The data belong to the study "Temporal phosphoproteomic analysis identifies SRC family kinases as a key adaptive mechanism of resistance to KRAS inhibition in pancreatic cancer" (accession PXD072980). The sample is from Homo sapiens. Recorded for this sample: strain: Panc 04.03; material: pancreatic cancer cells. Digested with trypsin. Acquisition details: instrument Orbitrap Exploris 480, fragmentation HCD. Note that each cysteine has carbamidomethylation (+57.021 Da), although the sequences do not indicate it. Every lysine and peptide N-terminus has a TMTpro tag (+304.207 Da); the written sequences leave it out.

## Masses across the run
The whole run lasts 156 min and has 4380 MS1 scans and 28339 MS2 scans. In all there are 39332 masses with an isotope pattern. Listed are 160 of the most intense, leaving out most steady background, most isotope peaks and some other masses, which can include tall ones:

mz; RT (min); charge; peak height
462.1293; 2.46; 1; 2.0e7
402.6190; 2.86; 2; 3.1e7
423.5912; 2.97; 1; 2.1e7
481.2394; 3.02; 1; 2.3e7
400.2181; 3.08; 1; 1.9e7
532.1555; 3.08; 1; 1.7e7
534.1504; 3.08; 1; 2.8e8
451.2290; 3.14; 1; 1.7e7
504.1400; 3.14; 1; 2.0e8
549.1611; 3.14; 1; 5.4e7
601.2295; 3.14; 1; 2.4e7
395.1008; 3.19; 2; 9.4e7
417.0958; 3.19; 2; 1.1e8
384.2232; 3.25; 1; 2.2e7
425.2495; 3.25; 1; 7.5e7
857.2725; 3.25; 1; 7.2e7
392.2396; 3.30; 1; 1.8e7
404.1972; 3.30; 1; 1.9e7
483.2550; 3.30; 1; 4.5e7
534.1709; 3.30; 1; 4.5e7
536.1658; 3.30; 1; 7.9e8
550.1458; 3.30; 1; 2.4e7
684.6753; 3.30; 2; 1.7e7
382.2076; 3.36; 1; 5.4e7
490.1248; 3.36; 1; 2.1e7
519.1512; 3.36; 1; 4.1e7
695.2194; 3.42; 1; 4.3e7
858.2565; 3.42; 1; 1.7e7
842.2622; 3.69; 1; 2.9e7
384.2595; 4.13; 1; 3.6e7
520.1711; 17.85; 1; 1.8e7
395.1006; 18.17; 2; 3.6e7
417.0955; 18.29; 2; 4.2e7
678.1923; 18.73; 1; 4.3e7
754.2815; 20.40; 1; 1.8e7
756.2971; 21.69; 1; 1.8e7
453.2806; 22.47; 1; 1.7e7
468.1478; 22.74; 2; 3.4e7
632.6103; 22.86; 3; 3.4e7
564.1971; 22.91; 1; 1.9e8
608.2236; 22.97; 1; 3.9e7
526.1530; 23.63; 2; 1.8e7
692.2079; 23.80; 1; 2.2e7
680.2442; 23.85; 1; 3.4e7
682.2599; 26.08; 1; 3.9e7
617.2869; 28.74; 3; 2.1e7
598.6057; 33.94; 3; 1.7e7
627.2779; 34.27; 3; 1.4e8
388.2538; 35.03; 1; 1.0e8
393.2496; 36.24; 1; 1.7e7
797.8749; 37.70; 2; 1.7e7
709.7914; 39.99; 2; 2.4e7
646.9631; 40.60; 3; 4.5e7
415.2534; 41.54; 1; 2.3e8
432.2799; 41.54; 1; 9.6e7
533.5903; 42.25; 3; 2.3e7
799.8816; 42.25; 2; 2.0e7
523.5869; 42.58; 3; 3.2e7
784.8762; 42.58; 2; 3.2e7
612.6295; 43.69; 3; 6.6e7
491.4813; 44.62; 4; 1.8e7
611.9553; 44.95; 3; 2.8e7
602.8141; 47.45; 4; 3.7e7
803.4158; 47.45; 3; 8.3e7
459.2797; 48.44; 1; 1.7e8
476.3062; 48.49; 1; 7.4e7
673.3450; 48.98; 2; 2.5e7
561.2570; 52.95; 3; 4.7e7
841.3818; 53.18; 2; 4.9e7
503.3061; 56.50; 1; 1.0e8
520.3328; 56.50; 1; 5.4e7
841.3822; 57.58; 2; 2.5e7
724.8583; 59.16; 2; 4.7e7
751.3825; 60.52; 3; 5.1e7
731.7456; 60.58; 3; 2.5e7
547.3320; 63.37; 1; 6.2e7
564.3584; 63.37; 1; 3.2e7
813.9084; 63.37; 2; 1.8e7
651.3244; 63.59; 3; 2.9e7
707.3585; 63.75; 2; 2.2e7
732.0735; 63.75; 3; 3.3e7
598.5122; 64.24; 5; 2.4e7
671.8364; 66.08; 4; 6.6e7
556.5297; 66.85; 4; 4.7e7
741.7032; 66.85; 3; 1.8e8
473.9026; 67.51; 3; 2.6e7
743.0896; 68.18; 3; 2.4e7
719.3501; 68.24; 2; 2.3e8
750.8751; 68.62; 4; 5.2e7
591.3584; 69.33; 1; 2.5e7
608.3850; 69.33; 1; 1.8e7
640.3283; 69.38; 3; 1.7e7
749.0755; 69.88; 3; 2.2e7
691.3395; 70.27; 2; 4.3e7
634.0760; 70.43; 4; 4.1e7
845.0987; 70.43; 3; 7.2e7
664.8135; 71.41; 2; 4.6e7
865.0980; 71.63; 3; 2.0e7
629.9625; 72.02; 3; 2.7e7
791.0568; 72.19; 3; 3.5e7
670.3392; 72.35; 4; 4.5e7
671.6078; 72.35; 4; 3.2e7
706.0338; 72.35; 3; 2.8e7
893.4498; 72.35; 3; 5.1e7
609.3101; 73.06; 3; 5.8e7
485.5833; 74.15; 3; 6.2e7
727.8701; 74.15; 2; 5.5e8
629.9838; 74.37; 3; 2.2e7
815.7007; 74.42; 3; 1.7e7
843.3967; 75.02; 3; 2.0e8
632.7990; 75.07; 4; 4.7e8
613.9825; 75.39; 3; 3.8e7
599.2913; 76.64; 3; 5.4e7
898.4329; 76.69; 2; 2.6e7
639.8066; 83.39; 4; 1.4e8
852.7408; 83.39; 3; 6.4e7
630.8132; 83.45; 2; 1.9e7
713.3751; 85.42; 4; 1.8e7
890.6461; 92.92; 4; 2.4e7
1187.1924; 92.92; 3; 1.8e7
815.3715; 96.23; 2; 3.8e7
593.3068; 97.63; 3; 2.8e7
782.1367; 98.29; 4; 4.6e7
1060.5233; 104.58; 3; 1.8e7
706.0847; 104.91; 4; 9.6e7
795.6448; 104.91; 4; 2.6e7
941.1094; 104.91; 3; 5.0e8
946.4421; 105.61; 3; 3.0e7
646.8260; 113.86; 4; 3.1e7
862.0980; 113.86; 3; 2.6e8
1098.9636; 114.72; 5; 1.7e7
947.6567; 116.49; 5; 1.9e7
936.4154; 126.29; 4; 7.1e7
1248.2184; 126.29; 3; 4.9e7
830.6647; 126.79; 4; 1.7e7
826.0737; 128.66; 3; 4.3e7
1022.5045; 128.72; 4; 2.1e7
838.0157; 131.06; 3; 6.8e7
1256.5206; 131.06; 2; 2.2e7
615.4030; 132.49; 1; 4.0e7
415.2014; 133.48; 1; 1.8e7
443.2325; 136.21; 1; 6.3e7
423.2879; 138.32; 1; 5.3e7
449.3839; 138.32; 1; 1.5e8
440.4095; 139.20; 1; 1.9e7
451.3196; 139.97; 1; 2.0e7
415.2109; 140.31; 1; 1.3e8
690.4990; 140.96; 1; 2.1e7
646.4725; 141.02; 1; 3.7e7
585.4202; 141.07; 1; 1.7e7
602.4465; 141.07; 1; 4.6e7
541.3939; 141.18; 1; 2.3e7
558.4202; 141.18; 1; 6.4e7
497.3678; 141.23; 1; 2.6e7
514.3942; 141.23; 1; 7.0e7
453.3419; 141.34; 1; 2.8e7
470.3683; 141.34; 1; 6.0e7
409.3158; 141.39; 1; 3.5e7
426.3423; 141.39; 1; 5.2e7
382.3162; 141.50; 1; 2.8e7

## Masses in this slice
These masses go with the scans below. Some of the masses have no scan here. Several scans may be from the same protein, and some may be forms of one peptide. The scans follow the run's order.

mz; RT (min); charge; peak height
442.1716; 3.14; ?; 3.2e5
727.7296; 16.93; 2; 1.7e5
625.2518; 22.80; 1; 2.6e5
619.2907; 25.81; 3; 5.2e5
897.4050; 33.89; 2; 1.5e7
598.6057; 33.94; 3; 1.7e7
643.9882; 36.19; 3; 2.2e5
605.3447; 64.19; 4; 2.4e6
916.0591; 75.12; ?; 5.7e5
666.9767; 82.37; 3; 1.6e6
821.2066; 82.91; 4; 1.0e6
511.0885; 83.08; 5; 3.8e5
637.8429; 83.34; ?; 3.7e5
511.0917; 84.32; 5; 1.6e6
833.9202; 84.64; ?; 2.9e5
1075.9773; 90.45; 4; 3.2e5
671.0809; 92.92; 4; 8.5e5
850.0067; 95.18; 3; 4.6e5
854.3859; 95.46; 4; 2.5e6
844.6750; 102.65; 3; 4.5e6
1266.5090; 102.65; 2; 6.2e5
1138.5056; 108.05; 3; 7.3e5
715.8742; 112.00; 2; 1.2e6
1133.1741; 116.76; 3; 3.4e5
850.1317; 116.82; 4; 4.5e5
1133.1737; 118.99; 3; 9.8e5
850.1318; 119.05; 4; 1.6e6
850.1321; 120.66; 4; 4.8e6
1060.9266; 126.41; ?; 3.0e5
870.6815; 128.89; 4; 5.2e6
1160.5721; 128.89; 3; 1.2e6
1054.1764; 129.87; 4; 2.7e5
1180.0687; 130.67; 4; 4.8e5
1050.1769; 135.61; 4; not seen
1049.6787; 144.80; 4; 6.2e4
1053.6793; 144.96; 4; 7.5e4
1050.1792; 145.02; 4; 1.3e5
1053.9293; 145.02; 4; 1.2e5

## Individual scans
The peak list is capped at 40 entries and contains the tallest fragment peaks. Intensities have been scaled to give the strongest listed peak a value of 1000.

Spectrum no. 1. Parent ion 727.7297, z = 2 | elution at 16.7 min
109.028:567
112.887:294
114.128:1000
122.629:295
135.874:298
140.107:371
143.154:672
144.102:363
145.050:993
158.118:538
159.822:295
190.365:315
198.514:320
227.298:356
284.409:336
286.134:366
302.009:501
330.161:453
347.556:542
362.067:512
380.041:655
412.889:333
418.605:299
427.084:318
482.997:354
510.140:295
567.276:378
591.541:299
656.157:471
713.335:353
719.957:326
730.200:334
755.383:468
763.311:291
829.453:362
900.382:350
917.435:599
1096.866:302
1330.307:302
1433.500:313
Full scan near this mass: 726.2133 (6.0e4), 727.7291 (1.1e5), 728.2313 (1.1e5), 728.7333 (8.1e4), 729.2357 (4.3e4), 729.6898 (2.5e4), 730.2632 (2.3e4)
Call: no peptide assigned

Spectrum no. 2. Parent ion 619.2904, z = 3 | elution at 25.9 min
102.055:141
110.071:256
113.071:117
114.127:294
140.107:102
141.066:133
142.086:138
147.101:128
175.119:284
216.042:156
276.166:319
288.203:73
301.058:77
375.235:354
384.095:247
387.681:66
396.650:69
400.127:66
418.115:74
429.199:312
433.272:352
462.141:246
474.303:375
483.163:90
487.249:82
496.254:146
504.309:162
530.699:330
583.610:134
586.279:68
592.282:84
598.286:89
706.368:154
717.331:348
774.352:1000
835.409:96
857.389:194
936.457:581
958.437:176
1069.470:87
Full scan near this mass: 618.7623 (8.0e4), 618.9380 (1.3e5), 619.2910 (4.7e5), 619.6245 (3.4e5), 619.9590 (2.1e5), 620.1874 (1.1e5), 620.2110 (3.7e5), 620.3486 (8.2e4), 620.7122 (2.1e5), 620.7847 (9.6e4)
Call: no peptide assigned

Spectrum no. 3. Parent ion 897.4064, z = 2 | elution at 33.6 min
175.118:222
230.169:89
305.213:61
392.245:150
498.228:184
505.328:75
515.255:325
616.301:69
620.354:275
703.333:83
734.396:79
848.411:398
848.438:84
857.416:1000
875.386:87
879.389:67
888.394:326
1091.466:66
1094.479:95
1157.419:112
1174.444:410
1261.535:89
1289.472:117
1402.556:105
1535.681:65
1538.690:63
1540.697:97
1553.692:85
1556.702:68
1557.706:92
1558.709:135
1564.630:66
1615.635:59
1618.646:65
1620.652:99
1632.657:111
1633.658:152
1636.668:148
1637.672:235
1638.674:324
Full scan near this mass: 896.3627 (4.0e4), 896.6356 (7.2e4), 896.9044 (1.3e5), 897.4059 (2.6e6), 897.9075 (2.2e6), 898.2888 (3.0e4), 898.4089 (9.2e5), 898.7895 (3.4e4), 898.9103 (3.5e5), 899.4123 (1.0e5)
Call: SLDNNY[Phospho]STPNER 99%
From: Catenin delta-1 (CTNND1, O60716)
Ions assigned:
y1: 175.118
intact tag: 305.213
b1: 392.245
y4-NH3: 498.228
b2: 505.328
y4: 515.255
y5: 616.301
b3: 620.354
y6: 703.333
b4: 734.396
p-H3PO4^2: 848.411
b5: 848.438
p-H2O^2: 888.394
b6: 1091.466
y9-NH3: 1157.419
y9: 1174.444
b8-H2O: 1261.535
y10: 1289.472
y11: 1402.556

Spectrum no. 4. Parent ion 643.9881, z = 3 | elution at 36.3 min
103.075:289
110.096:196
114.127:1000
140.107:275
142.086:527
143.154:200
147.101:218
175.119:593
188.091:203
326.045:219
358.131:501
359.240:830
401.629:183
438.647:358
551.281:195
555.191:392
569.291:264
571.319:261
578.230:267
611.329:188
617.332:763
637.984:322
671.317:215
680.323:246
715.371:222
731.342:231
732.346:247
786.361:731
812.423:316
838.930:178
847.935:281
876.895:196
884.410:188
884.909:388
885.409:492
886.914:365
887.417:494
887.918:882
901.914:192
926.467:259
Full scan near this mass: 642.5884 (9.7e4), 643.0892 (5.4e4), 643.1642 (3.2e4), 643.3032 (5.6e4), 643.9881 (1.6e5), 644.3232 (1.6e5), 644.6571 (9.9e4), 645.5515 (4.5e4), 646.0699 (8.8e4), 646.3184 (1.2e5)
Call: Y[Phospho]RSVNGGPGSPDLAR 90%
From: Protocadherin-7 (PCDH7, O60245)
Ions assigned:
y1: 175.119
y3: 359.240
y5: 571.319
p-H3PO4^3: 611.329
p-H2O^3: 637.984
b10-H2O^2: 671.317
b10^2: 680.323
y7: 715.371
b12^2: 786.361
y8: 812.423
y10: 926.467

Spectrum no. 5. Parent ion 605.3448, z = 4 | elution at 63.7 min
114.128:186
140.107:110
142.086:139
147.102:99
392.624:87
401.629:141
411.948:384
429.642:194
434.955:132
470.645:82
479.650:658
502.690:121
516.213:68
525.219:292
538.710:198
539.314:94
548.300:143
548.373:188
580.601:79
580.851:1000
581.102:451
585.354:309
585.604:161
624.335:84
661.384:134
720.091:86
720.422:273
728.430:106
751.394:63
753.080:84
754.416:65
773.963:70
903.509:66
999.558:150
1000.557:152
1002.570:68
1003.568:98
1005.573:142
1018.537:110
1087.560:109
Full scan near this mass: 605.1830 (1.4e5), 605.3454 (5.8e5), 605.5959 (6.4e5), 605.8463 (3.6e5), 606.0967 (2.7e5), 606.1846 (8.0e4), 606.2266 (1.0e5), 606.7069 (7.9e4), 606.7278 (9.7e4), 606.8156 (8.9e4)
Call: AGDLLEDS[Phospho]PKRPK 99%
From: Hepatoma-derived growth factor (HDGF, P51858)
Ions assigned:
y5^3: 411.948
b3: 548.300
y2: 548.373
p-H3PO4^4: 580.851
p-H3PO4^4 isotope: 581.102
b11^3: 624.335
b4: 661.384
y8-H3PO4^2: 773.963
b6: 903.509
b7: 1018.537
b8-H3PO4: 1087.560

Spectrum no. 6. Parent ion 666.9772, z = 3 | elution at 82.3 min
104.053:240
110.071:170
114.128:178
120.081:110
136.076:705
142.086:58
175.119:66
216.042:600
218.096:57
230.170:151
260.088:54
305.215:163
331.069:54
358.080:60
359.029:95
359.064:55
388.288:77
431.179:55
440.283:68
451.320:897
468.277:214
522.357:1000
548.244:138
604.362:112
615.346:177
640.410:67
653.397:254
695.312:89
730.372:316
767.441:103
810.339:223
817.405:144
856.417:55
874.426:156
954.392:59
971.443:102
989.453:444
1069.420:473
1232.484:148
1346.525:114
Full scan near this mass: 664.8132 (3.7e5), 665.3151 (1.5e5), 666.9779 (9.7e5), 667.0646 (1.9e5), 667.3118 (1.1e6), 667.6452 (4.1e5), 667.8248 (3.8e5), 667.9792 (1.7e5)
Call: YFDSGDY[Phospho]NMAK 99%
From: Alpha-endosulfine (ENSA, O43768) (or a close relative)
Ions assigned:
imm. M: 104.053
imm. F: 120.081
imm. Y: 136.076
imm. Y(ph): 216.042
int. DSG: 260.088
intact tag: 305.215
int. DY[Phospho]-CO: 331.069
int. Y[Phospho]N: 358.080
int. DY[Phospho]: 359.064
a1: 440.283
y1: 451.320
b1: 468.277
y2: 522.357
b2: 615.346
y3: 653.397
b3: 730.372
y4: 767.441
b4: 817.405
b5-H2O: 856.417
b5: 874.426
b6-H2O: 971.443
b6: 989.453
b7: 1232.484
b8: 1346.525

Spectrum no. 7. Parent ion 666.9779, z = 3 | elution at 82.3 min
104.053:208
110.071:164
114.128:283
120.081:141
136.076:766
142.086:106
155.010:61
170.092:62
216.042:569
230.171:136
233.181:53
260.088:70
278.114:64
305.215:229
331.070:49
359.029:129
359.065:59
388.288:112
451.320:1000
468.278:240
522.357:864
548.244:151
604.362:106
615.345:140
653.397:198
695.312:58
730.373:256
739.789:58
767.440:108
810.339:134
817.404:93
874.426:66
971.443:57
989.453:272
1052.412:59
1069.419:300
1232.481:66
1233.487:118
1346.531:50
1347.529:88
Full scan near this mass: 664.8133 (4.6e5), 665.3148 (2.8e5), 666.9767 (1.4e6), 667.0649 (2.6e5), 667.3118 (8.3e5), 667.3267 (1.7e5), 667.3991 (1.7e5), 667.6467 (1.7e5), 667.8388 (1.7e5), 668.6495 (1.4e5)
The same precursor as scan 6 and at about the same time. The peaks in common include scan 6's b5, b6, b7, b8, y1, y2, y3 and y4.
Call: YFDSGDY[Phospho]NMAK 99%
From: Alpha-endosulfine (ENSA, O43768) (or a close relative)
Ions assigned:
imm. M: 104.053
imm. F: 120.081
imm. Y: 136.076
imm. Y(ph): 216.042
int. DSG: 260.088
intact tag: 305.215
int. DY[Phospho]-CO: 331.070
int. DY[Phospho]: 359.065
y1: 451.320
b1: 468.278
y2: 522.357
b2: 615.345
y3: 653.397
b3: 730.373
y4: 767.440
b4: 817.404
b5: 874.426
b6-H2O: 971.443
b6: 989.453
b7: 1232.481
b8: 1346.531

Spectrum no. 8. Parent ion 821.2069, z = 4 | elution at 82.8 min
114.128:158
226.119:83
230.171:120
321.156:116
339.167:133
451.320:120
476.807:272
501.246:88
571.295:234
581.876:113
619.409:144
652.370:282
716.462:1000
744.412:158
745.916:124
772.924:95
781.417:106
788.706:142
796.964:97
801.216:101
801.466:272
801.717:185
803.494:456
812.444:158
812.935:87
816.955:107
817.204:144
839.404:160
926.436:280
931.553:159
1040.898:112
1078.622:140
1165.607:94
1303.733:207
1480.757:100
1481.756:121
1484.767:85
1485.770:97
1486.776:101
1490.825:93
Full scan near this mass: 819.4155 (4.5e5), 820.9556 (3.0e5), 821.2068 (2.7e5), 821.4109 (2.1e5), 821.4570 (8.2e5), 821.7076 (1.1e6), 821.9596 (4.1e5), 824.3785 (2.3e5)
Call: SKQPLY[Phospho]SSIVTVEASKPNGQR 55%
From: Protocadherin-7 (PCDH7, O60245), if the peptide is right
Ions assigned:
b3^2: 476.807
y5: 571.295
b5^2: 581.876
y11^2: 745.916
b8-H2O^2: 781.417
p-NH3^4: 816.955
p-NH3^4 isotope: 817.204
y18^2: 1165.607
y11: 1490.825

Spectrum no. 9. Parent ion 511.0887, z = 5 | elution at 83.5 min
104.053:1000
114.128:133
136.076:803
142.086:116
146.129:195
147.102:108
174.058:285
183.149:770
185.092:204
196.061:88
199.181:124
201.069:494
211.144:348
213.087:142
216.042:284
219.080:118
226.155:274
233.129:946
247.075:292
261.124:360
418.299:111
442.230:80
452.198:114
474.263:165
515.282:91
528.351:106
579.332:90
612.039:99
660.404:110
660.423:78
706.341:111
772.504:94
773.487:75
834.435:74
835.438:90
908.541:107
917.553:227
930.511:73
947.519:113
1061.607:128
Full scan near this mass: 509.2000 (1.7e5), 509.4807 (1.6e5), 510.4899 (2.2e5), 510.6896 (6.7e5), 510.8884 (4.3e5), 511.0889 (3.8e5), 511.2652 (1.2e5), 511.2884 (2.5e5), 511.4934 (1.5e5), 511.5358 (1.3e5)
Call: MHYPTALLFLILANGAQAFR 60%
From: Deoxyribonuclease-1-like 1 (DNASE1L1, P49184), if the peptide is right
Ions assigned:
imm. M: 104.053
imm. Y: 136.076
y9^2: 474.263
y8: 834.435
y17^2: 908.541
y9: 947.519

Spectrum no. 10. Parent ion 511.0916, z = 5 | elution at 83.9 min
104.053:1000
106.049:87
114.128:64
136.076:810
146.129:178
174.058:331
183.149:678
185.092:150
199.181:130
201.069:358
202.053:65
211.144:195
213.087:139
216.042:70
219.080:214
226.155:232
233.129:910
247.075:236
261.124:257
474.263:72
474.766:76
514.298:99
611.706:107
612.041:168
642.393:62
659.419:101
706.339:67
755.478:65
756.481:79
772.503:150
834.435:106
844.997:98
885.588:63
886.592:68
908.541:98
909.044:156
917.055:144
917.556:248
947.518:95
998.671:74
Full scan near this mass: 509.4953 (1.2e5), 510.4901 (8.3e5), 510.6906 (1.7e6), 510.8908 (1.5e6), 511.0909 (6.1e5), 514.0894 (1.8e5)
Call: MHYPTALLFLILANGAQAFR 55%
From: Deoxyribonuclease-1-like 1 (DNASE1L1, P49184), if the peptide is right
Ions assigned:
imm. M: 104.053
imm. Y: 136.076
y9^2: 474.263
y9^2 isotope: 474.766
y8: 834.435
y17^2: 908.541
y17^2 isotope: 909.044
y9: 947.518

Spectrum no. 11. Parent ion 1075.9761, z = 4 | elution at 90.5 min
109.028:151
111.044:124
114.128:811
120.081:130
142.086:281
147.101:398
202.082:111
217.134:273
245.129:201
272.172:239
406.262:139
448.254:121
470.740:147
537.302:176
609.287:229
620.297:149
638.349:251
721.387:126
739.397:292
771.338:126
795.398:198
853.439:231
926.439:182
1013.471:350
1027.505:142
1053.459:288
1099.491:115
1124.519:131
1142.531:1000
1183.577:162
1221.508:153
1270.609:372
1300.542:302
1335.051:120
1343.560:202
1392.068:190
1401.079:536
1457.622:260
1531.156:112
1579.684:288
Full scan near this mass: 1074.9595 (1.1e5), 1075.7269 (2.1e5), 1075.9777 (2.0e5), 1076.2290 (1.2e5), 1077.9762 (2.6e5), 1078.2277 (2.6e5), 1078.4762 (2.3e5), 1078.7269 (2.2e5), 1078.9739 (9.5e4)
Call: TMTTNSSDPFLNSGTY[Phospho]HSRDESTDSGLSMSSYSVPR as its M+2 isotope 45% / TMTTNSSDPFLNSGT[Phospho]YHSRDESTDSGLSMSSYSVPR as its M+2 isotope 15% / TMTTNSSDPFLNS[Phospho]GTYHSRDESTDSGLSMSSYSVPR as its M+2 isotope 15% / TMTTNSSDPFLN[Deamidated]SGT[Phospho]YHSRDESTDSGLSMSSYSVPR as its M+1 isotope 5%
From: Transcriptional coactivator YAP1 (YAP1, P46937)
Ions assigned (best match):
imm. F: 120.081
int. NS: 202.082
int. PF-CO: 217.134
int. PF: 245.129
y2: 272.172
b1: 406.262
b2: 537.302
b3: 638.349
b4-H2O: 721.387
b4: 739.397
y7: 795.398
b5: 853.439
y8: 926.439
y9: 1013.471
b7: 1027.505
y20^2: 1099.491
b8-H2O: 1124.519
b8: 1142.531
y11: 1183.577
y12: 1270.609
y24-NH3^2: 1335.051
y24^2: 1343.560
y25-NH3^2: 1392.068
b23^2: 1457.622

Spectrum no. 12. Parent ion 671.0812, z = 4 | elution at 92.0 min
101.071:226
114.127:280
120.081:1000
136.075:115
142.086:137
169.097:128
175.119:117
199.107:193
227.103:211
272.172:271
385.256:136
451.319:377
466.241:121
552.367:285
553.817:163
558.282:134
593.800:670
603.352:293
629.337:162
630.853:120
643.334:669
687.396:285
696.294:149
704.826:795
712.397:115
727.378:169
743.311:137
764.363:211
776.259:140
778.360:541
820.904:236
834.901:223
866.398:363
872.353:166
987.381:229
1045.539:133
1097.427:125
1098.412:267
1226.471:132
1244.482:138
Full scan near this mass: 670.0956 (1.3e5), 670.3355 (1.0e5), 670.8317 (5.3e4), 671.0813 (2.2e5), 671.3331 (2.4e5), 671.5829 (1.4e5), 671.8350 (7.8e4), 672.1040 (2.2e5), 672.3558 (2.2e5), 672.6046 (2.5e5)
Call: QRPY[Phospho]SVAVPAFSQGLDDYGAR 90%
From: BAR/IMD domain-containing adapter protein 2 (BAIAP2, Q9UQB8)
Ions assigned:
imm. Q: 101.071
imm. F: 120.081
imm. Y: 136.075
y1: 175.119
y4: 466.241
b6^2: 558.282
b7^2: 593.800
b8^2: 643.334
y6: 696.294
b10^2: 727.378
y8: 866.398

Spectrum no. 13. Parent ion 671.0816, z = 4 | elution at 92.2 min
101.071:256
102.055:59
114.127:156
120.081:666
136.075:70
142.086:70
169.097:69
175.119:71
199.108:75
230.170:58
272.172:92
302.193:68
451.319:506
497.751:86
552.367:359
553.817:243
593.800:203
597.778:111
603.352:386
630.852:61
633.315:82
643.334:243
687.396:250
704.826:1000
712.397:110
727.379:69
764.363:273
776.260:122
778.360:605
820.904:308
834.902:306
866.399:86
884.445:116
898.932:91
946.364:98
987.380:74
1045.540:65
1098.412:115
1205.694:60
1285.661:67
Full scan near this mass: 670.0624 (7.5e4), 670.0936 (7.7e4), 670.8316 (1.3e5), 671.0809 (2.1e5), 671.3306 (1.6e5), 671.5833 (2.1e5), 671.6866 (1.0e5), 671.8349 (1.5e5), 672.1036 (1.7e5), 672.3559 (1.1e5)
Call: QRPYSVAVPAFSQGLDDY[Phospho]GAR 90% / Y[Phospho]YRPTEVDFLQGDCTK as its M+1 isotope 10%
Another sequence also explains some of the peaks.
From: BAR/IMD domain-containing adapter protein 2 (BAIAP2, Q9UQB8)
Ions assigned (best match):
imm. Q: 101.071
imm. F: 120.081
imm. Y: 136.075
y1: 175.119
b7^2: 553.817
b8^2: 603.352
b10^2: 687.396
y6: 776.260
y8: 946.364
b8: 1205.694

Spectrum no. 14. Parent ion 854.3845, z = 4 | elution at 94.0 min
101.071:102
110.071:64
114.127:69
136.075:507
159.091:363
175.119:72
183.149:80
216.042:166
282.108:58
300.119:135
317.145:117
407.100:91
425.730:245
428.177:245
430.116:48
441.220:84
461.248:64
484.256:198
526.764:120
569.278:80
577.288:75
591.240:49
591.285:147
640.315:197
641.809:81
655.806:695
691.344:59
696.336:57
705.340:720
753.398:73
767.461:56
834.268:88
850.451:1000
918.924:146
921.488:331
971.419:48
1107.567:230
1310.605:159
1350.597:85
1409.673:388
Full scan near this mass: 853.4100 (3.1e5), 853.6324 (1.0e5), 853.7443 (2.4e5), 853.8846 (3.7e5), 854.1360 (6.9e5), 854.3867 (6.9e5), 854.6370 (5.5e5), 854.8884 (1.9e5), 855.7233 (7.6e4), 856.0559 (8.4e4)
Call: AS[Phospho]NICDTDSHVSSSTSVRFY[Phospho]PHDVIR 15% / ASNICDT[Phospho]DSHVSSSTSVRFY[Phospho]PHDVIR 5% / ASNICDTDS[Phospho]HVSSSTSVRFY[Phospho]PHDVIR 5% / ASNICDTDSHVSSSTS[Phospho]VRFY[Phospho]PHDVIR 5%
Too few site-determining ions to place the modification firmly.
From: Isoform 4 of Pecanex-like protein 1 (PCNX1, Q96RV3-4), if the peptide is right
Ions assigned (best match):
imm. H: 110.071
imm. Y: 136.075
y1: 175.119
imm. Y(ph): 216.042
y9^2: 641.809
y10^2: 691.344

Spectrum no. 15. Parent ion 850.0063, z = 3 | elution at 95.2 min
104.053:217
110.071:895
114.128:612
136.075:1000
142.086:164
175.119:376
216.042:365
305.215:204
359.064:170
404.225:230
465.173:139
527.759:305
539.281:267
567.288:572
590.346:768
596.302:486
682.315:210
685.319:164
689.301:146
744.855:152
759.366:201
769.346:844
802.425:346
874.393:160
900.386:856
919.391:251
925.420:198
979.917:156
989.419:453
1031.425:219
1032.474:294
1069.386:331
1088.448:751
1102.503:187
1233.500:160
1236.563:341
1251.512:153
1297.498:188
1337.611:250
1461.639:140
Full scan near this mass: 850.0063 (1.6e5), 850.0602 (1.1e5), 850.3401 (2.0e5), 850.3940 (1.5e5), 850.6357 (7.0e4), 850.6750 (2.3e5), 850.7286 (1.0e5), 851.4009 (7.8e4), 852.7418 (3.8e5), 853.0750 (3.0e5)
Call: SM[Oxidation]GYDDLDY[Phospho]GMMSDYGTAR 98%
From: Catenin delta-1 (CTNND1, O60716)
Ions assigned:
imm. M: 104.053
imm. Y: 136.075
y1: 175.119
imm. Y(ph): 216.042
intact tag: 305.215
int. DY[Phospho]: 359.064
y4: 404.225
b2: 539.281
y5: 567.288
b3: 596.302
y6: 682.315
b4: 759.366
y7: 769.346
b5: 874.393
y8: 900.386
b6-CH4SO: 925.420
b6: 989.419
y9: 1031.425
y10: 1088.448
b7: 1102.503

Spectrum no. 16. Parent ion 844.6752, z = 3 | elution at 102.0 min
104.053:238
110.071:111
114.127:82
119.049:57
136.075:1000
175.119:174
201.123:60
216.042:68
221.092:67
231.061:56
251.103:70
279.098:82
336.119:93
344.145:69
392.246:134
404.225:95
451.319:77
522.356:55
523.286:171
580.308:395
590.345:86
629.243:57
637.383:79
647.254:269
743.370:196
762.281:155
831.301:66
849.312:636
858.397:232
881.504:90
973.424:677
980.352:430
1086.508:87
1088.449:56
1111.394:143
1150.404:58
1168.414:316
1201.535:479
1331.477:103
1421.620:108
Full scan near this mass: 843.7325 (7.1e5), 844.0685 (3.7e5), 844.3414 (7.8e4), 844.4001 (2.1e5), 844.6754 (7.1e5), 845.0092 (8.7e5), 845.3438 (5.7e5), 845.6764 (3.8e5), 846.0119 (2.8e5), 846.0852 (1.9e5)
Compared with scan 15, this peptide measures about 15.99 Da lighter. Shared peaks include scan 15's y1 and y4. Shifted by that mass: that scan's b2 to 523.286, b3 to 580.308, b4 to 743.370, b5 to 858.397, b6 to 973.424.
Call: SMGYDDLDYGMMSDY[Phospho]GTAR 99%
From: Catenin delta-1 (CTNND1, O60716)
Ions assigned:
imm. M: 104.053
imm. Y: 136.075
y1: 175.119
imm. Y(ph): 216.042
int. GY: 221.092
int. DD: 231.061
int. YD-CO: 251.103
int. YD: 279.098
int. GYD: 336.119
int. DDL: 344.145
b1: 392.246
y4: 404.225
b2: 523.286
b3: 580.308
y5-H2O: 629.243
y5: 647.254
b4: 743.370
y6: 762.281
y7-H2O: 831.301
y7: 849.312
b5: 858.397
b6: 973.424
y8: 980.352
b7: 1086.508
y9: 1111.394
y10-H2O: 1150.404
y10: 1168.414
b8: 1201.535
y11: 1331.477
b10: 1421.620

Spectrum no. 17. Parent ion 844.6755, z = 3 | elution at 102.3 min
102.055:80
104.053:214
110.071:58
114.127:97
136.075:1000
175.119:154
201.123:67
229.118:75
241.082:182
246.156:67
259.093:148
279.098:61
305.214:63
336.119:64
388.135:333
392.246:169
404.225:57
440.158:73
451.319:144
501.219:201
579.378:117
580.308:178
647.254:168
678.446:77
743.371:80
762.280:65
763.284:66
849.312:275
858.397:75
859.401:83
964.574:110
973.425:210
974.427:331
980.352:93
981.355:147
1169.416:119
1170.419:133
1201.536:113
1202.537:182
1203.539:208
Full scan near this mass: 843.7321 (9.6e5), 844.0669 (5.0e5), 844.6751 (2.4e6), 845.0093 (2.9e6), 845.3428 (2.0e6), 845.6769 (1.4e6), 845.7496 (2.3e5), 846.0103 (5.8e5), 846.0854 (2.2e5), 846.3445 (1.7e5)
The same precursor as scan 16 and at about the same time. The peaks in common include that scan's b6, b8, y1, y4, y5, y6, y7 and y8.
Call: SMGYDDLDYGMMSDY[Phospho]GTAR 99%
From: Catenin delta-1 (CTNND1, O60716)
Ions assigned:
imm. M: 104.053
imm. Y: 136.075
y1: 175.119
int. DL-CO: 201.123
int. DL: 229.118
y2: 246.156
int. YD: 279.098
intact tag: 305.214
int. GYD: 336.119
b1: 392.246
y4: 404.225
b3: 580.308
y5: 647.254
b4: 743.371
y6: 762.280
y7: 849.312
b5: 858.397
b6: 973.425
y8: 980.352
b8: 1201.536

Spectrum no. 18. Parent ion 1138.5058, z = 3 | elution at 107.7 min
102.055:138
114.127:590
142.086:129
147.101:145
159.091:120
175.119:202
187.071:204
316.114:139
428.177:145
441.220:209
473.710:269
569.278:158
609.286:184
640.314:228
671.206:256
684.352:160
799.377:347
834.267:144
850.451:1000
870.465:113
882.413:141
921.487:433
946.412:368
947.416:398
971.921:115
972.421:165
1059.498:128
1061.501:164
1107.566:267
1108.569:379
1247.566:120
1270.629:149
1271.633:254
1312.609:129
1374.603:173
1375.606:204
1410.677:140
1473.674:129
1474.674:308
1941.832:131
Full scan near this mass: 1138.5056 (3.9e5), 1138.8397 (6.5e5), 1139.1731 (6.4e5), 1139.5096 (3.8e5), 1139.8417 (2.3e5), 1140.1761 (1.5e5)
Call: SYEDM[Oxidation]IGEEVPSDQY[Phospho]YWAPLAQHER 60% / SYEDM[Oxidation]IGEEVPS[Phospho]DQYYWAPLAQHER 40%
Too few site-determining ions to place the modification firmly.
From: Catenin delta-1 (CTNND1, O60716)
Ions assigned (best match):
imm. E: 102.055
imm. W: 159.091
y1: 175.119
int. GE: 187.071
int. GEE: 316.114
int. PSDQ: 428.177
y3: 441.220
y4: 569.278
y5: 640.314
int. PSDQY[Phospho]: 671.206
b3: 684.352
b4: 799.377
int. PSDQY[Phospho]Y: 834.267
y7: 850.451
b5-CH4SO: 882.413
y8: 921.487
b5: 946.412
b5 isotope: 947.416
b6: 1059.498
y9: 1107.566
y10: 1270.629
b9: 1374.603
b9 isotope: 1375.606
b10: 1473.674

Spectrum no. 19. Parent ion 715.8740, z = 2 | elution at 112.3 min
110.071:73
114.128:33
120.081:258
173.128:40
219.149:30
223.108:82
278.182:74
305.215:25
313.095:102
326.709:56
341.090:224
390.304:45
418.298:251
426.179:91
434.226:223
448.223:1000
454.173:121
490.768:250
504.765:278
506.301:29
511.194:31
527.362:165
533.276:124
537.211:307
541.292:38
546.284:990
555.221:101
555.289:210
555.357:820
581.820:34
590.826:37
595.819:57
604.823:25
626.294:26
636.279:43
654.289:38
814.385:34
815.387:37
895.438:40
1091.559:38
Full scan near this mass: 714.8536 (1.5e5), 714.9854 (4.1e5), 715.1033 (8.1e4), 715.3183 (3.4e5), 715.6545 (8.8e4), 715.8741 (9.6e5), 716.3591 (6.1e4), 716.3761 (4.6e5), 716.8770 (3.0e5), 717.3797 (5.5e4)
Call: LHPY[Phospho]ITVFG 99%
From: Protocadherin-7 (PCDH7, O60245)
Ions assigned:
imm. H: 110.071
imm. F: 120.081
y2: 223.108
intact tag: 305.215
int. PY[Phospho]-CO: 313.095
int. PY[Phospho]: 341.090
a1: 390.304
b1: 418.298
b4^2: 448.223
int. PY[Phospho]I: 454.173
b5^2: 504.765
a2: 527.362
b6-H2O^2: 546.284
int. PY[Phospho]IT: 555.221
b6^2: 555.289
b2: 555.357
b7-H2O^2: 595.819
b7^2: 604.823
int. PY[Phospho]ITV: 654.289
b4: 895.438
b6-H2O: 1091.559

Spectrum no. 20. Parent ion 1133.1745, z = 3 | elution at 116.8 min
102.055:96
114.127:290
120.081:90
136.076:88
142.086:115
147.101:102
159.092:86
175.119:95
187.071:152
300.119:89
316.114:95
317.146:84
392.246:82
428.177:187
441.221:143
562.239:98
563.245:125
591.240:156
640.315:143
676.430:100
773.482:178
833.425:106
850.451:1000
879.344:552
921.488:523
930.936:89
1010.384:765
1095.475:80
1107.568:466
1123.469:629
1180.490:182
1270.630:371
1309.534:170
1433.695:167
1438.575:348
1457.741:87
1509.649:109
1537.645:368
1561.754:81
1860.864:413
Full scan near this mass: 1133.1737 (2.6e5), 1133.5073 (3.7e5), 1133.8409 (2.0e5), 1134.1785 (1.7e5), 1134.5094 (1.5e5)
Call: SY[Phospho]EDMIGEEVPSDQYYWAPLAQHER 99%
From: Catenin delta-1 (CTNND1, O60716)
Ions assigned:
imm. E: 102.055
imm. Y: 136.076
imm. W: 159.092
y1: 175.119
int. GE: 187.071
int. PSD: 300.119
int. GEE: 316.114
b1: 392.246
int. PSDQ: 428.177
y3: 441.221
int. PSDQY: 591.240
y5: 640.315
y7-NH3: 833.425
y7: 850.451
b4: 879.344
y8: 921.488
y15^2: 930.936
b5: 1010.384
a6: 1095.475
y9: 1107.568
b6: 1123.469
b7: 1180.490
y10: 1270.630
b8: 1309.534
y11: 1433.695
b9: 1438.575
a10: 1509.649
b10: 1537.645
y12: 1561.754
y15: 1860.864

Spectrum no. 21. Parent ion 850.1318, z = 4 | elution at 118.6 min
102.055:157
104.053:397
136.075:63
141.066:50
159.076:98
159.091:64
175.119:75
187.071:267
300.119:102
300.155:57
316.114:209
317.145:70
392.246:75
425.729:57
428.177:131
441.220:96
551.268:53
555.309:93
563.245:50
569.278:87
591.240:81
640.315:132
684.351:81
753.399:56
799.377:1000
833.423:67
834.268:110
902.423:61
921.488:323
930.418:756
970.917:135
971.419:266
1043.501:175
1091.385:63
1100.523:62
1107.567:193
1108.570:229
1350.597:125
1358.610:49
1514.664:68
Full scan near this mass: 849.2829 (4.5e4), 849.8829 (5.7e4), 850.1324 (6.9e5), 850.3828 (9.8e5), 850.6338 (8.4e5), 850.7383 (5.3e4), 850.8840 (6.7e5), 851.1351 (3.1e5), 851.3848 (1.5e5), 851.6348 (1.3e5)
The same neutral mass as scan 20, at another charge, but 2 min later. A modification may sit on another residue here, which would move the fragments between the two sites. Shared peaks include scan 20's b1, y1, y3, y5, y8 and y9.
Call: SYEDMIGEEVPSDQYY[Phospho]WAPLAQHER 90% / SYEDMIGEEVPSDQY[Phospho]YWAPLAQHER 5%
Too few site-determining ions to place the modification firmly.
From: Catenin delta-1 (CTNND1, O60716)
Ions assigned (best match):
imm. E: 102.055
imm. M: 104.053
imm. Y: 136.075
int. GE-CO: 159.076
imm. W: 159.091
y1: 175.119
int. GE: 187.071
int. PSD: 300.119
int. IGE: 300.155
int. GEE: 316.114
b1: 392.246
y7^2: 425.729
int. PSDQ: 428.177
y3: 441.220
y4-H2O: 551.268
b2: 555.309
y4: 569.278
int. PSDQY: 591.240
y5: 640.315
b3: 684.351
y6: 753.399
b4: 799.377
y7-NH3: 833.423
int. PSDQYY[Phospho]: 834.268
a5: 902.423
y8: 921.488
b5: 930.418
y15^2: 970.917
y15^2 isotope: 971.419
b6: 1043.501
b7: 1100.523
y9: 1107.567
y9 isotope: 1108.570
y10: 1350.597
b9: 1358.610

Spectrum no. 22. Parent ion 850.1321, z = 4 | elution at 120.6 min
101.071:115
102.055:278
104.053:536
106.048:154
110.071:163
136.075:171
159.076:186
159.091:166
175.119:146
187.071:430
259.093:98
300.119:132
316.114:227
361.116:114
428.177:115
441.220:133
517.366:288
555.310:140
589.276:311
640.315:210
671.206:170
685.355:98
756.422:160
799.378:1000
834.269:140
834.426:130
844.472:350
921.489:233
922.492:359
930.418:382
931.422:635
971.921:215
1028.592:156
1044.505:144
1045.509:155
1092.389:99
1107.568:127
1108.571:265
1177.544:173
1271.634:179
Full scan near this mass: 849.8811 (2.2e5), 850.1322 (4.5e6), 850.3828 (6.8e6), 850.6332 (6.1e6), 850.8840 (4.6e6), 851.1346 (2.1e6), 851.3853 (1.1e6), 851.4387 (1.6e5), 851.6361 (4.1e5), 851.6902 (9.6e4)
Call: SYEDMIGEEVPSDQY[Phospho]YWAPLAQHER 50% / SYEDMIGEEVPSDQYY[Phospho]WAPLAQHER 40%
Too few site-determining ions to place the modification firmly.
From: Catenin delta-1 (CTNND1, O60716)
Ions assigned (best match):
imm. Q: 101.071
imm. E: 102.055
imm. M: 104.053
imm. H: 110.071
imm. Y: 136.075
imm. W: 159.091
y1: 175.119
int. PSD: 300.119
int. GEE: 316.114
int. PSDQ: 428.177
y3: 441.220
b2: 555.310
y5: 640.315
int. PSDQY[Phospho]: 671.206
b4: 799.378
int. PSDQY[Phospho]Y: 834.269
y8: 921.489
b5: 930.418
y9: 1107.568

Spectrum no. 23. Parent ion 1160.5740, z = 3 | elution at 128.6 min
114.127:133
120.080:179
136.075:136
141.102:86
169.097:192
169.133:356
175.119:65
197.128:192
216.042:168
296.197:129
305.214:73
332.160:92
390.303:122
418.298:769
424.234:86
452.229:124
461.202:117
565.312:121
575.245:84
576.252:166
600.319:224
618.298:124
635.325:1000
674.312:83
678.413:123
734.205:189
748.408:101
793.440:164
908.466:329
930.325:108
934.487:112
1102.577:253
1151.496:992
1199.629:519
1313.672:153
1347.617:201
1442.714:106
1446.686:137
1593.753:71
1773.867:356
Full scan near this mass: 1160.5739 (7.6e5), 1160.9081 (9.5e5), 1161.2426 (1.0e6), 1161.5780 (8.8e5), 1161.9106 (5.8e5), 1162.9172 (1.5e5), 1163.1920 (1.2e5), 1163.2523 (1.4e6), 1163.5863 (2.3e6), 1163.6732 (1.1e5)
Call: IPYDDY[Phospho]PVVFLPAYENPPAWIPPHER 99%
From: PDZ domain-containing protein 11 (PDZD11, Q5EBL8)
Ions assigned:
imm. F: 120.080
imm. Y: 136.075
int. PA-CO: 141.102
int. PA: 169.097
int. PV-CO: 169.133
y1: 175.119
int. PV: 197.128
imm. Y(ph): 216.042
int. PVV: 296.197
intact tag: 305.214
int. PAY: 332.160
a1: 390.303
b1: 418.298
int. PPAW: 452.229
int. PAYE: 461.202
int. PPAWI: 565.312
int. PAYEN: 575.245
y10^2: 600.319
y5-NH3: 618.298
y5: 635.325
b3: 678.413
int. PYDDY[Phospho]: 734.205
y6: 748.408
b4: 793.440
b5: 908.466
y7: 934.487
y9: 1102.577
b6: 1151.496
y10: 1199.629
y11: 1313.672
b8: 1347.617
y12: 1442.714
b9: 1446.686
b10: 1593.753
y15: 1773.867

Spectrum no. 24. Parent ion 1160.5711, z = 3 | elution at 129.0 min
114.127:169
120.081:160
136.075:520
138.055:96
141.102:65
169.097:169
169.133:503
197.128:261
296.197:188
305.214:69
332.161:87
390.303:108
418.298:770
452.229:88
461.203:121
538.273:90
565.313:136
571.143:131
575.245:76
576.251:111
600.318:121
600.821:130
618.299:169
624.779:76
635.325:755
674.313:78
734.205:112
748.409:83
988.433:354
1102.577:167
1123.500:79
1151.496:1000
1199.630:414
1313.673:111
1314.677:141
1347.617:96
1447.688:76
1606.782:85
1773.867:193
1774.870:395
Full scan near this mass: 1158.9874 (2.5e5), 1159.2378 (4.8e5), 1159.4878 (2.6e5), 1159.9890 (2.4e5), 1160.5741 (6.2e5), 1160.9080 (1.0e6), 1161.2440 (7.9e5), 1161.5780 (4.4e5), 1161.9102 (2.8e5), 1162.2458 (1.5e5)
Same precursor as scan 23 and at about the same time. A modification may sit on another residue here, which would move the fragments between the two sites. Shared peaks include scan 23's b8, y5, y6, y9, y10, y10^2, y11 and y15.
Call: IPY[Phospho]DDYPVVFLPAYENPPAWIPPHER 90%
From: PDZ domain-containing protein 11 (PDZD11, Q5EBL8)
Ions assigned:
imm. F: 120.081
imm. Y: 136.075
int. PA-CO: 141.102
int. PA: 169.097
int. PV-CO: 169.133
int. PV: 197.128
int. PVV: 296.197
intact tag: 305.214
int. PAY: 332.161
a1: 390.303
b1: 418.298
int. PPAW: 452.229
int. PAYE: 461.203
y4: 538.273
int. PPAWI: 565.313
int. PY[Phospho]DD: 571.143
int. PAYEN: 575.245
y10^2: 600.318
y10^2 isotope: 600.821
y5-NH3: 618.299
y5: 635.325
int. PY[Phospho]DDY: 734.205
y6: 748.409
b5: 988.433
y9: 1102.577
a6: 1123.500
b6: 1151.496
y10: 1199.630
y11: 1313.673
y11 isotope: 1314.677
b8: 1347.617
y15: 1773.867
y15 isotope: 1774.870

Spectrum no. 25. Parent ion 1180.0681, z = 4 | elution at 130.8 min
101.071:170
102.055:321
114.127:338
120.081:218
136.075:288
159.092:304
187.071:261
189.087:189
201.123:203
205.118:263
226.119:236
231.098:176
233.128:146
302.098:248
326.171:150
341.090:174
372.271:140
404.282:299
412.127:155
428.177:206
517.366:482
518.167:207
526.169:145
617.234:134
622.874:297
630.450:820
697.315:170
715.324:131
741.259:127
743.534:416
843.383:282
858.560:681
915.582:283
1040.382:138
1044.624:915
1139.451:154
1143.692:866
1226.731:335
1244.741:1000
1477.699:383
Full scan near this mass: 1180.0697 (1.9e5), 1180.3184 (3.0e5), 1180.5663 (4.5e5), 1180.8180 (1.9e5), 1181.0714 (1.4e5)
Call: VLLLDGEVTPY[Phospho]ANTNNNAVDCNQVQLPQSDSSLQSLETSV 55% / VLLLDGEVTPYANT[Phospho]NNNAVDCNQVQLPQSDSSLQSLETSV 20%
Too few site-determining ions to place the modification firmly.
From: Plasma membrane calcium-transporting ATPase 4 (ATP2B4, P23634), if the peptide is right
Ions assigned (best match):
imm. Q: 101.071
imm. E: 102.055
imm. Y: 136.075
int. GE: 187.071
int. TS: 189.087
int. VT: 201.123
y2: 205.118
int. PQ: 226.119
int. ET: 231.098
int. DGE: 302.098
int. PY[Phospho]: 341.090
b1: 404.282
int. PY[Phospho]A: 412.127
int. PQSD: 428.177
b2: 517.366
int. DCNQ: 518.167
int. PY[Phospho]AN: 526.169
b3: 630.450
int. PY[Phospho]ANTN: 741.259
b4: 743.534
b5: 858.560
b6: 915.582
b7: 1044.624
b8: 1143.692
b9-H2O: 1226.731
b9: 1244.741
y14: 1477.699

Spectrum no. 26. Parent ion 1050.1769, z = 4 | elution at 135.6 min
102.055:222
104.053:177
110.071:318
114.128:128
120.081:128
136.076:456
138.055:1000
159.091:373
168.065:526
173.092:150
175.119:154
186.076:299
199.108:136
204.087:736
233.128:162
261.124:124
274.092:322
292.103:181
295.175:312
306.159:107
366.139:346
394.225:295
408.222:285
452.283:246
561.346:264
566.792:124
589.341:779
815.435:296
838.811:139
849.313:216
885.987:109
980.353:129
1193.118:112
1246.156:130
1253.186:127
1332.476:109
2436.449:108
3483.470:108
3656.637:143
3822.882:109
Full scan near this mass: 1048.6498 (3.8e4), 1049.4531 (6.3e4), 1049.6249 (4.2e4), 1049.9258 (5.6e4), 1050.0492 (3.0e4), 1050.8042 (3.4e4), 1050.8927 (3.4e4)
Call: FHPEPYGLEDDQRSMGYDDLDY[Phospho]GMMSDY[Phospho]GTAR as its M+2 isotope 40% / FHPEPYGLEDDQRSMGY[Phospho]DDLDYGMMSDY[Phospho]GTAR as its M+2 isotope 20%
Too few site-determining ions to place the modification firmly.
From: Catenin delta-1 (CTNND1, O60716), if the peptide is right
Ions assigned (best match):
imm. E: 102.055
imm. M: 104.053
imm. H: 110.071
imm. F: 120.081
imm. Y: 136.076
y1: 175.119
b2^2: 295.175
b4^2: 408.222
b1: 452.283
a2: 561.346
b7^2: 566.792
b2: 589.341
b4: 815.435
y7: 849.313
y8: 980.353

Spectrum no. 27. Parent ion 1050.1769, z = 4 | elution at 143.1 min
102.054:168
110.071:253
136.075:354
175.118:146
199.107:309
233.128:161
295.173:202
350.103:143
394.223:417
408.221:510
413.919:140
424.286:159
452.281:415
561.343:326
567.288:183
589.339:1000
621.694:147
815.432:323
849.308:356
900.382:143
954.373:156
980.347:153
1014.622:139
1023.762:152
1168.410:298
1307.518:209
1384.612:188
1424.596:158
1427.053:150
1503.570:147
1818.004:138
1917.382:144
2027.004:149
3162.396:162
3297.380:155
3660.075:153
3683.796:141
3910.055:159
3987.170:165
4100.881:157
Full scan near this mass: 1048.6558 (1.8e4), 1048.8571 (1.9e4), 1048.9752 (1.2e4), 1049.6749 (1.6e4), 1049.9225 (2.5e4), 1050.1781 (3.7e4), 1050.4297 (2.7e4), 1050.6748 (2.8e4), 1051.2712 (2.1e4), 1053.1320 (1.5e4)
Call: FHPEPYGLEDDQRSMGYDDLDY[Phospho]GMMSDY[Phospho]GTAR as its M+2 isotope 20% / FHPEPYGLEDDQRSMGY[Phospho]DDLDYGMMSDY[Phospho]GTAR as its M+2 isotope 20% / FHPEPY[Phospho]GLEDDQRSMGYDDLDYGMMSDY[Phospho]GTAR as its M+2 isotope 10%
Too few site-determining ions to place the modification firmly.
From: Catenin delta-1 (CTNND1, O60716), if the peptide is right
Ions assigned (best match):
imm. E: 102.054
imm. H: 110.071
imm. Y: 136.075
y1: 175.118
b2^2: 295.173
b4^2: 408.221
a1: 424.286
b1: 452.281
a2: 561.343
b2: 589.339
b4: 815.432
y7: 849.308
y8: 980.347
y10: 1168.410
b21-NH3^2: 1384.612

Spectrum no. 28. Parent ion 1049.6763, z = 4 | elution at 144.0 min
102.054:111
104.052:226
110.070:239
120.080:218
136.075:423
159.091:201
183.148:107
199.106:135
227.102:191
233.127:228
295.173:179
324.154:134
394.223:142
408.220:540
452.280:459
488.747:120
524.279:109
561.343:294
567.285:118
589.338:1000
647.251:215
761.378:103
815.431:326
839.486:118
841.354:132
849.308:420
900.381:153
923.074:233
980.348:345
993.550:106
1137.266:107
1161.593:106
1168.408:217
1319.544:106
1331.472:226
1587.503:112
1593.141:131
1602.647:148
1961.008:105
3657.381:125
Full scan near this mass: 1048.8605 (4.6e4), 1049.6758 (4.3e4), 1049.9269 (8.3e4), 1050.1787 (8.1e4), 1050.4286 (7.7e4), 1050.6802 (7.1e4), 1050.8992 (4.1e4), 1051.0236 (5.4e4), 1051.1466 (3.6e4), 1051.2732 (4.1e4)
Call: FHPEPYGLEDDQRSMGY[Phospho]DDLDYGMMSDY[Phospho]GTAR 50% / FHPEPY[Phospho]GLEDDQRSMGYDDLDYGMMSDY[Phospho]GTAR 25% / FHPEPYGLEDDQRS[Phospho]MGYDDLDYGMMSDY[Phospho]GTAR 10%
Too few site-determining ions to place the modification firmly.
From: Catenin delta-1 (CTNND1, O60716)
Ions assigned (best match):
imm. E: 102.054
imm. M: 104.052
imm. H: 110.070
imm. F: 120.080
imm. Y: 136.075
int. PE-CO: 199.106
int. PE: 227.102
b2^2: 295.173
int. PEP: 324.154
b4^2: 408.220
b1: 452.280
a2: 561.343
b2: 589.338
y5: 647.251
b4: 815.431
b18^3: 841.354
y7: 849.308
y8: 980.348
y10: 1168.408
y11: 1331.472

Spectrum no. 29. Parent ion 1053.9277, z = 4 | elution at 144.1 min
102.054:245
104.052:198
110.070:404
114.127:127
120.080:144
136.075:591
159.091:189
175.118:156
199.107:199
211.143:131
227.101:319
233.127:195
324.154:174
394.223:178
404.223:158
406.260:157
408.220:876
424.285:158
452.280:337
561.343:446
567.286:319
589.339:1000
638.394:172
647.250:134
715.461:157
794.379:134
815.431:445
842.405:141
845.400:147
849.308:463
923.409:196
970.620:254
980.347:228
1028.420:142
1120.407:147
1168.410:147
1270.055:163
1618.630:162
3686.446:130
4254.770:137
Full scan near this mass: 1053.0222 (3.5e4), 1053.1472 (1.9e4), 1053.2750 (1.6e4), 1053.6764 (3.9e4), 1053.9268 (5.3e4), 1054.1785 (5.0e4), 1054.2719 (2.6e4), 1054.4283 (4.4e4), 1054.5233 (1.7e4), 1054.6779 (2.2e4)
Call: FHPEPYGLEDDQRSM[Oxidation]GYDDLDY[Phospho]GMMSDY[Phospho]GTAR as its M+1 isotope 35% / FHPEPYGLEDDQRSM[Oxidation]GY[Phospho]DDLDYGMMSDY[Phospho]GTAR as its M+1 isotope 35% / FHPEPY[Phospho]GLEDDQRSM[Oxidation]GYDDLDYGMMSDY[Phospho]GTAR as its M+1 isotope 15% / FHPEPYGLEDDQRS[Phospho]M[Oxidation]GYDDLDYGMMSDY[Phospho]GTAR as its M+1 isotope 5%
Too few site-determining ions to place the modification firmly.
From: Catenin delta-1 (CTNND1, O60716)
Ions assigned (best match):
imm. E: 102.054
imm. M: 104.052
imm. H: 110.070
imm. F: 120.080
imm. Y: 136.075
y1: 175.118
int. PE-CO: 199.107
int. PE: 227.101
int. PEP: 324.154
y4: 404.223
b4^2: 408.220
a1: 424.285
b1: 452.280
a2: 561.343
b2: 589.339
y5: 647.250
b4: 815.431
y7: 849.308
y8: 980.347
y10: 1168.410

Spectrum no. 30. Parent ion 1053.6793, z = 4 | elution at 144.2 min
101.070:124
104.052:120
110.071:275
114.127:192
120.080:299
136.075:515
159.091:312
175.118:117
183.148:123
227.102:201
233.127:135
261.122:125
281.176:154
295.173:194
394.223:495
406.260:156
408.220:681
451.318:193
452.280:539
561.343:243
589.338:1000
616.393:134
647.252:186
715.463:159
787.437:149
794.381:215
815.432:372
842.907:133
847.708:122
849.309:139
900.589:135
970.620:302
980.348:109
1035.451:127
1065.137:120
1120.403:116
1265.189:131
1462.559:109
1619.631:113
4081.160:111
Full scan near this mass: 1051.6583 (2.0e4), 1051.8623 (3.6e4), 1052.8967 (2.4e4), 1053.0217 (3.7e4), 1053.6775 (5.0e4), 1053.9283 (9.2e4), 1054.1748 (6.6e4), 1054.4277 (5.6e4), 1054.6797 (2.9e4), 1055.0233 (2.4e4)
Call: FHPEPYGLEDDQRSM[Oxidation]GYDDLDY[Phospho]GMMSDY[Phospho]GTAR 35% / FHPEPYGLEDDQRSM[Oxidation]GY[Phospho]DDLDYGMMSDY[Phospho]GTAR 15% / FHPEPY[Phospho]GLEDDQRSM[Oxidation]GYDDLDYGMMSDY[Phospho]GTAR 5%
Too few site-determining ions to place the modification firmly.
From: Catenin delta-1 (CTNND1, O60716), if the peptide is right
Ions assigned (best match):
imm. Q: 101.070
imm. M: 104.052
imm. H: 110.071
imm. F: 120.080
imm. Y: 136.075
y1: 175.118
int. PE: 227.102
int. PY-CO: 233.127
int. PY: 261.122
b2^2: 295.173
b4^2: 408.220
b1: 452.280
a2: 561.343
b2: 589.338
y5: 647.252
a4: 787.437
b4: 815.432
y7: 849.309
y8: 980.348

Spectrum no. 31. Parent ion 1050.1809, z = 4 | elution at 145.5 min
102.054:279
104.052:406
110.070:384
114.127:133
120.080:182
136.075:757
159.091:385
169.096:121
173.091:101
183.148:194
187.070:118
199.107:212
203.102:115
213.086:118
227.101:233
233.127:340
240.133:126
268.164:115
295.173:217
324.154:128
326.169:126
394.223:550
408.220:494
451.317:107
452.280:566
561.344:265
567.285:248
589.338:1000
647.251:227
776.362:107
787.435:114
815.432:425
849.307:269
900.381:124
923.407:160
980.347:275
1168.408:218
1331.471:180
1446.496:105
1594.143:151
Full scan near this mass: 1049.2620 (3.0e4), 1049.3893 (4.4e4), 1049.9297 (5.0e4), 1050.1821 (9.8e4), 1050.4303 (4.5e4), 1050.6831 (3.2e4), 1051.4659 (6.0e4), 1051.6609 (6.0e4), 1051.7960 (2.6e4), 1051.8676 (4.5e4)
Call: FHPEPYGLEDDQRSMGY[Phospho]DDLDYGMMSDY[Phospho]GTAR as its M+2 isotope 60% / FHPEPY[Phospho]GLEDDQRSMGYDDLDYGMMSDY[Phospho]GTAR as its M+2 isotope 25% / FHPEPYGLEDDQRS[Phospho]MGYDDLDYGMMSDY[Phospho]GTAR as its M+2 isotope 5%
Too few site-determining ions to place the modification firmly.
From: Catenin delta-1 (CTNND1, O60716)
Ions assigned (best match):
imm. E: 102.054
imm. M: 104.052
imm. H: 110.070
imm. F: 120.080
imm. Y: 136.075
int. TA: 173.091
int. PE-CO: 199.107
int. PE: 227.101
b2^2: 295.173
int. PEP: 324.154
b4^2: 408.220
b1: 452.280
a2: 561.344
b2: 589.338
y5: 647.251
a4: 787.435
b4: 815.432
y7: 849.307
y8: 980.347
y10: 1168.408
y11: 1331.471
y12: 1446.496

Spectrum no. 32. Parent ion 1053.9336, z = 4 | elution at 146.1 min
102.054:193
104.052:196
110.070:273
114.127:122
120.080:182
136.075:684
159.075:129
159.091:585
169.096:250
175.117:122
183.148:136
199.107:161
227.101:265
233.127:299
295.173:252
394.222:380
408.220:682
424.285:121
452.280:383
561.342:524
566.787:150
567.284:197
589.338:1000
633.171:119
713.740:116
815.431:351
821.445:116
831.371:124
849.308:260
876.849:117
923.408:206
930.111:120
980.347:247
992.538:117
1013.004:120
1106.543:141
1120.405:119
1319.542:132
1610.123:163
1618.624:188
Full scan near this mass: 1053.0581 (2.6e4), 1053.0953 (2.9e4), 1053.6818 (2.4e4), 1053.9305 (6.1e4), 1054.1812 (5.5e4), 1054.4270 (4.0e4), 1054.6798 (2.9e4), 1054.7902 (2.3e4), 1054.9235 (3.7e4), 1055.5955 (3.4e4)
Call: FHPEPYGLEDDQRSM[Oxidation]GYDDLDY[Phospho]GMMSDY[Phospho]GTAR as its M+1 isotope 35% / FHPEPYGLEDDQRSM[Oxidation]GY[Phospho]DDLDYGMMSDY[Phospho]GTAR as its M+1 isotope 15%
Too few site-determining ions to place the modification firmly.
From: Catenin delta-1 (CTNND1, O60716), if the peptide is right
Ions assigned (best match):
imm. E: 102.054
imm. M: 104.052
imm. H: 110.070
imm. F: 120.080
imm. Y: 136.075
int. GT: 159.075
y1: 175.117
int. PE-CO: 199.107
int. PE: 227.101
b2^2: 295.173
b4^2: 408.220
a1: 424.285
b1: 452.280
a2: 561.342
b7^2: 566.787
b7^2 isotope: 567.284
b2: 589.338
b4: 815.431
y7: 849.308
y8: 980.347

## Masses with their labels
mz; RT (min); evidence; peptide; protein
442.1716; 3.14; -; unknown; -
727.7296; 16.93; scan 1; unknown; -
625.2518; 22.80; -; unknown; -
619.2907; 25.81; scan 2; unknown; -
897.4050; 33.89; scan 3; SLDNNY[Phospho]STPNER; CTNND1
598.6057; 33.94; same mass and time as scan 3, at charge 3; SLDNNY[Phospho]STPNER; CTNND1
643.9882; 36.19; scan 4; Y[Phospho]RSVNGGPGSPDLAR; PCDH7
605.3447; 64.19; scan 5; AGDLLEDS[Phospho]PKRPK; HDGF
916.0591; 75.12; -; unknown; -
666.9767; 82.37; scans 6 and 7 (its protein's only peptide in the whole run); YFDSGDY[Phospho]NMAK; ENSA (or a close relative) (rests on one peptide)
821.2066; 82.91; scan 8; SKQPLY[Phospho]SSIVTVEASKPNGQR (uncertain); PCDH7, if the peptide is right
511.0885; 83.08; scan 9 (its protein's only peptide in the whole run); MHYPTALLFLILANGAQAFR (uncertain); DNASE1L1, if the peptide is right (rests on one peptide)
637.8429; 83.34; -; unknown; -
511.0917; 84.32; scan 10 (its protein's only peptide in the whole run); MHYPTALLFLILANGAQAFR (uncertain); DNASE1L1, if the peptide is right (rests on one peptide)
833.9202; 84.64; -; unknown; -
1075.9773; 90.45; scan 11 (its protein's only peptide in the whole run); TMTTNSSDPFLNSGTY[Phospho]HSRDESTDSGLSMSSYSVPR as its M+2 isotope (modification uncertain); YAP1 (rests on one peptide)
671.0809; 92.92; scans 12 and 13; QRPY[Phospho]SVAVPAFSQGLDDYGAR; BAIAP2
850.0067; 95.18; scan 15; SM[Oxidation]GYDDLDY[Phospho]GMMSDYGTAR; CTNND1
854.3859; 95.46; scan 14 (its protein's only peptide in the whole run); AS[Phospho]NICDTDSHVSSSTSVRFY[Phospho]PHDVIR (only a guess); PCNX1, if the peptide is right (rests on one peptide)
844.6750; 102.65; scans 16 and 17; SMGYDDLDYGMMSDY[Phospho]GTAR; CTNND1
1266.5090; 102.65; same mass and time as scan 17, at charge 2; SMGYDDLDYGMMSDY[Phospho]GTAR; CTNND1
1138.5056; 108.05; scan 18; SYEDM[Oxidation]IGEEVPSDQY[Phospho]YWAPLAQHER (site uncertain); CTNND1
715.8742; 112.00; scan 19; LHPY[Phospho]ITVFG; PCDH7
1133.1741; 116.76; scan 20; SY[Phospho]EDMIGEEVPSDQYYWAPLAQHER; CTNND1
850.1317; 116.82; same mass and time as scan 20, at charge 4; SY[Phospho]EDMIGEEVPSDQYYWAPLAQHER; CTNND1
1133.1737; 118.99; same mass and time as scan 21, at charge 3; SYEDMIGEEVPSDQYY[Phospho]WAPLAQHER (site uncertain); CTNND1
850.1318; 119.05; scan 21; SYEDMIGEEVPSDQYY[Phospho]WAPLAQHER (site uncertain); CTNND1
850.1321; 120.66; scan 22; SYEDMIGEEVPSDQY[Phospho]YWAPLAQHER (site uncertain); CTNND1
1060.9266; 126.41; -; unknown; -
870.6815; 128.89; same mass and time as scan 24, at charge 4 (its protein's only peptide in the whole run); IPY[Phospho]DDYPVVFLPAYENPPAWIPPHER; PDZD11 (rests on one peptide)
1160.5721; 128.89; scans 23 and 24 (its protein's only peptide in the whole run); IPYDDY[Phospho]PVVFLPAYENPPAWIPPHER; PDZD11 (rests on one peptide)
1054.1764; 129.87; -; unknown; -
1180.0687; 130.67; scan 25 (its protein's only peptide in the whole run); VLLLDGEVTPY[Phospho]ANTNNNAVDCNQVQLPQSDSSLQSLETSV (uncertain); ATP2B4, if the peptide is right (rests on one peptide)
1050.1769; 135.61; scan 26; FHPEPYGLEDDQRSMGYDDLDY[Phospho]GMMSDY[Phospho]GTAR as its M+2 isotope (only a guess); CTNND1, if the peptide is right
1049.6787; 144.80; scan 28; FHPEPYGLEDDQRSMGY[Phospho]DDLDYGMMSDY[Phospho]GTAR (site uncertain); CTNND1
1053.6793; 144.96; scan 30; FHPEPYGLEDDQRSM[Oxidation]GYDDLDY[Phospho]GMMSDY[Phospho]GTAR (only a guess); CTNND1, if the peptide is right
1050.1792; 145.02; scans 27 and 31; FHPEPYGLEDDQRSMGY[Phospho]DDLDYGMMSDY[Phospho]GTAR as its M+2 isotope (site uncertain); CTNND1
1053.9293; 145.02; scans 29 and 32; FHPEPYGLEDDQRSM[Oxidation]GYDDLDY[Phospho]GMMSDY[Phospho]GTAR as its M+1 isotope (site uncertain); CTNND1

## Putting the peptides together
- Scans 3, 15, 16, 17, 18, 20, 21, 22, 28, 29 and 31: 4 peptides of Catenin delta-1 (CTNND1, O60716). These scans cover residues 275-306, 320-344 and 899-910 of its 968 residues. Scans 26, 27, 30 and 32 may belong here too.
- Scans 4 and 19: 2 peptides of Protocadherin-7 (PCDH7, O60245). These scans cover residues 980-994 and 1061-1069 of its 1069 residues. Scan 8 may belong here too.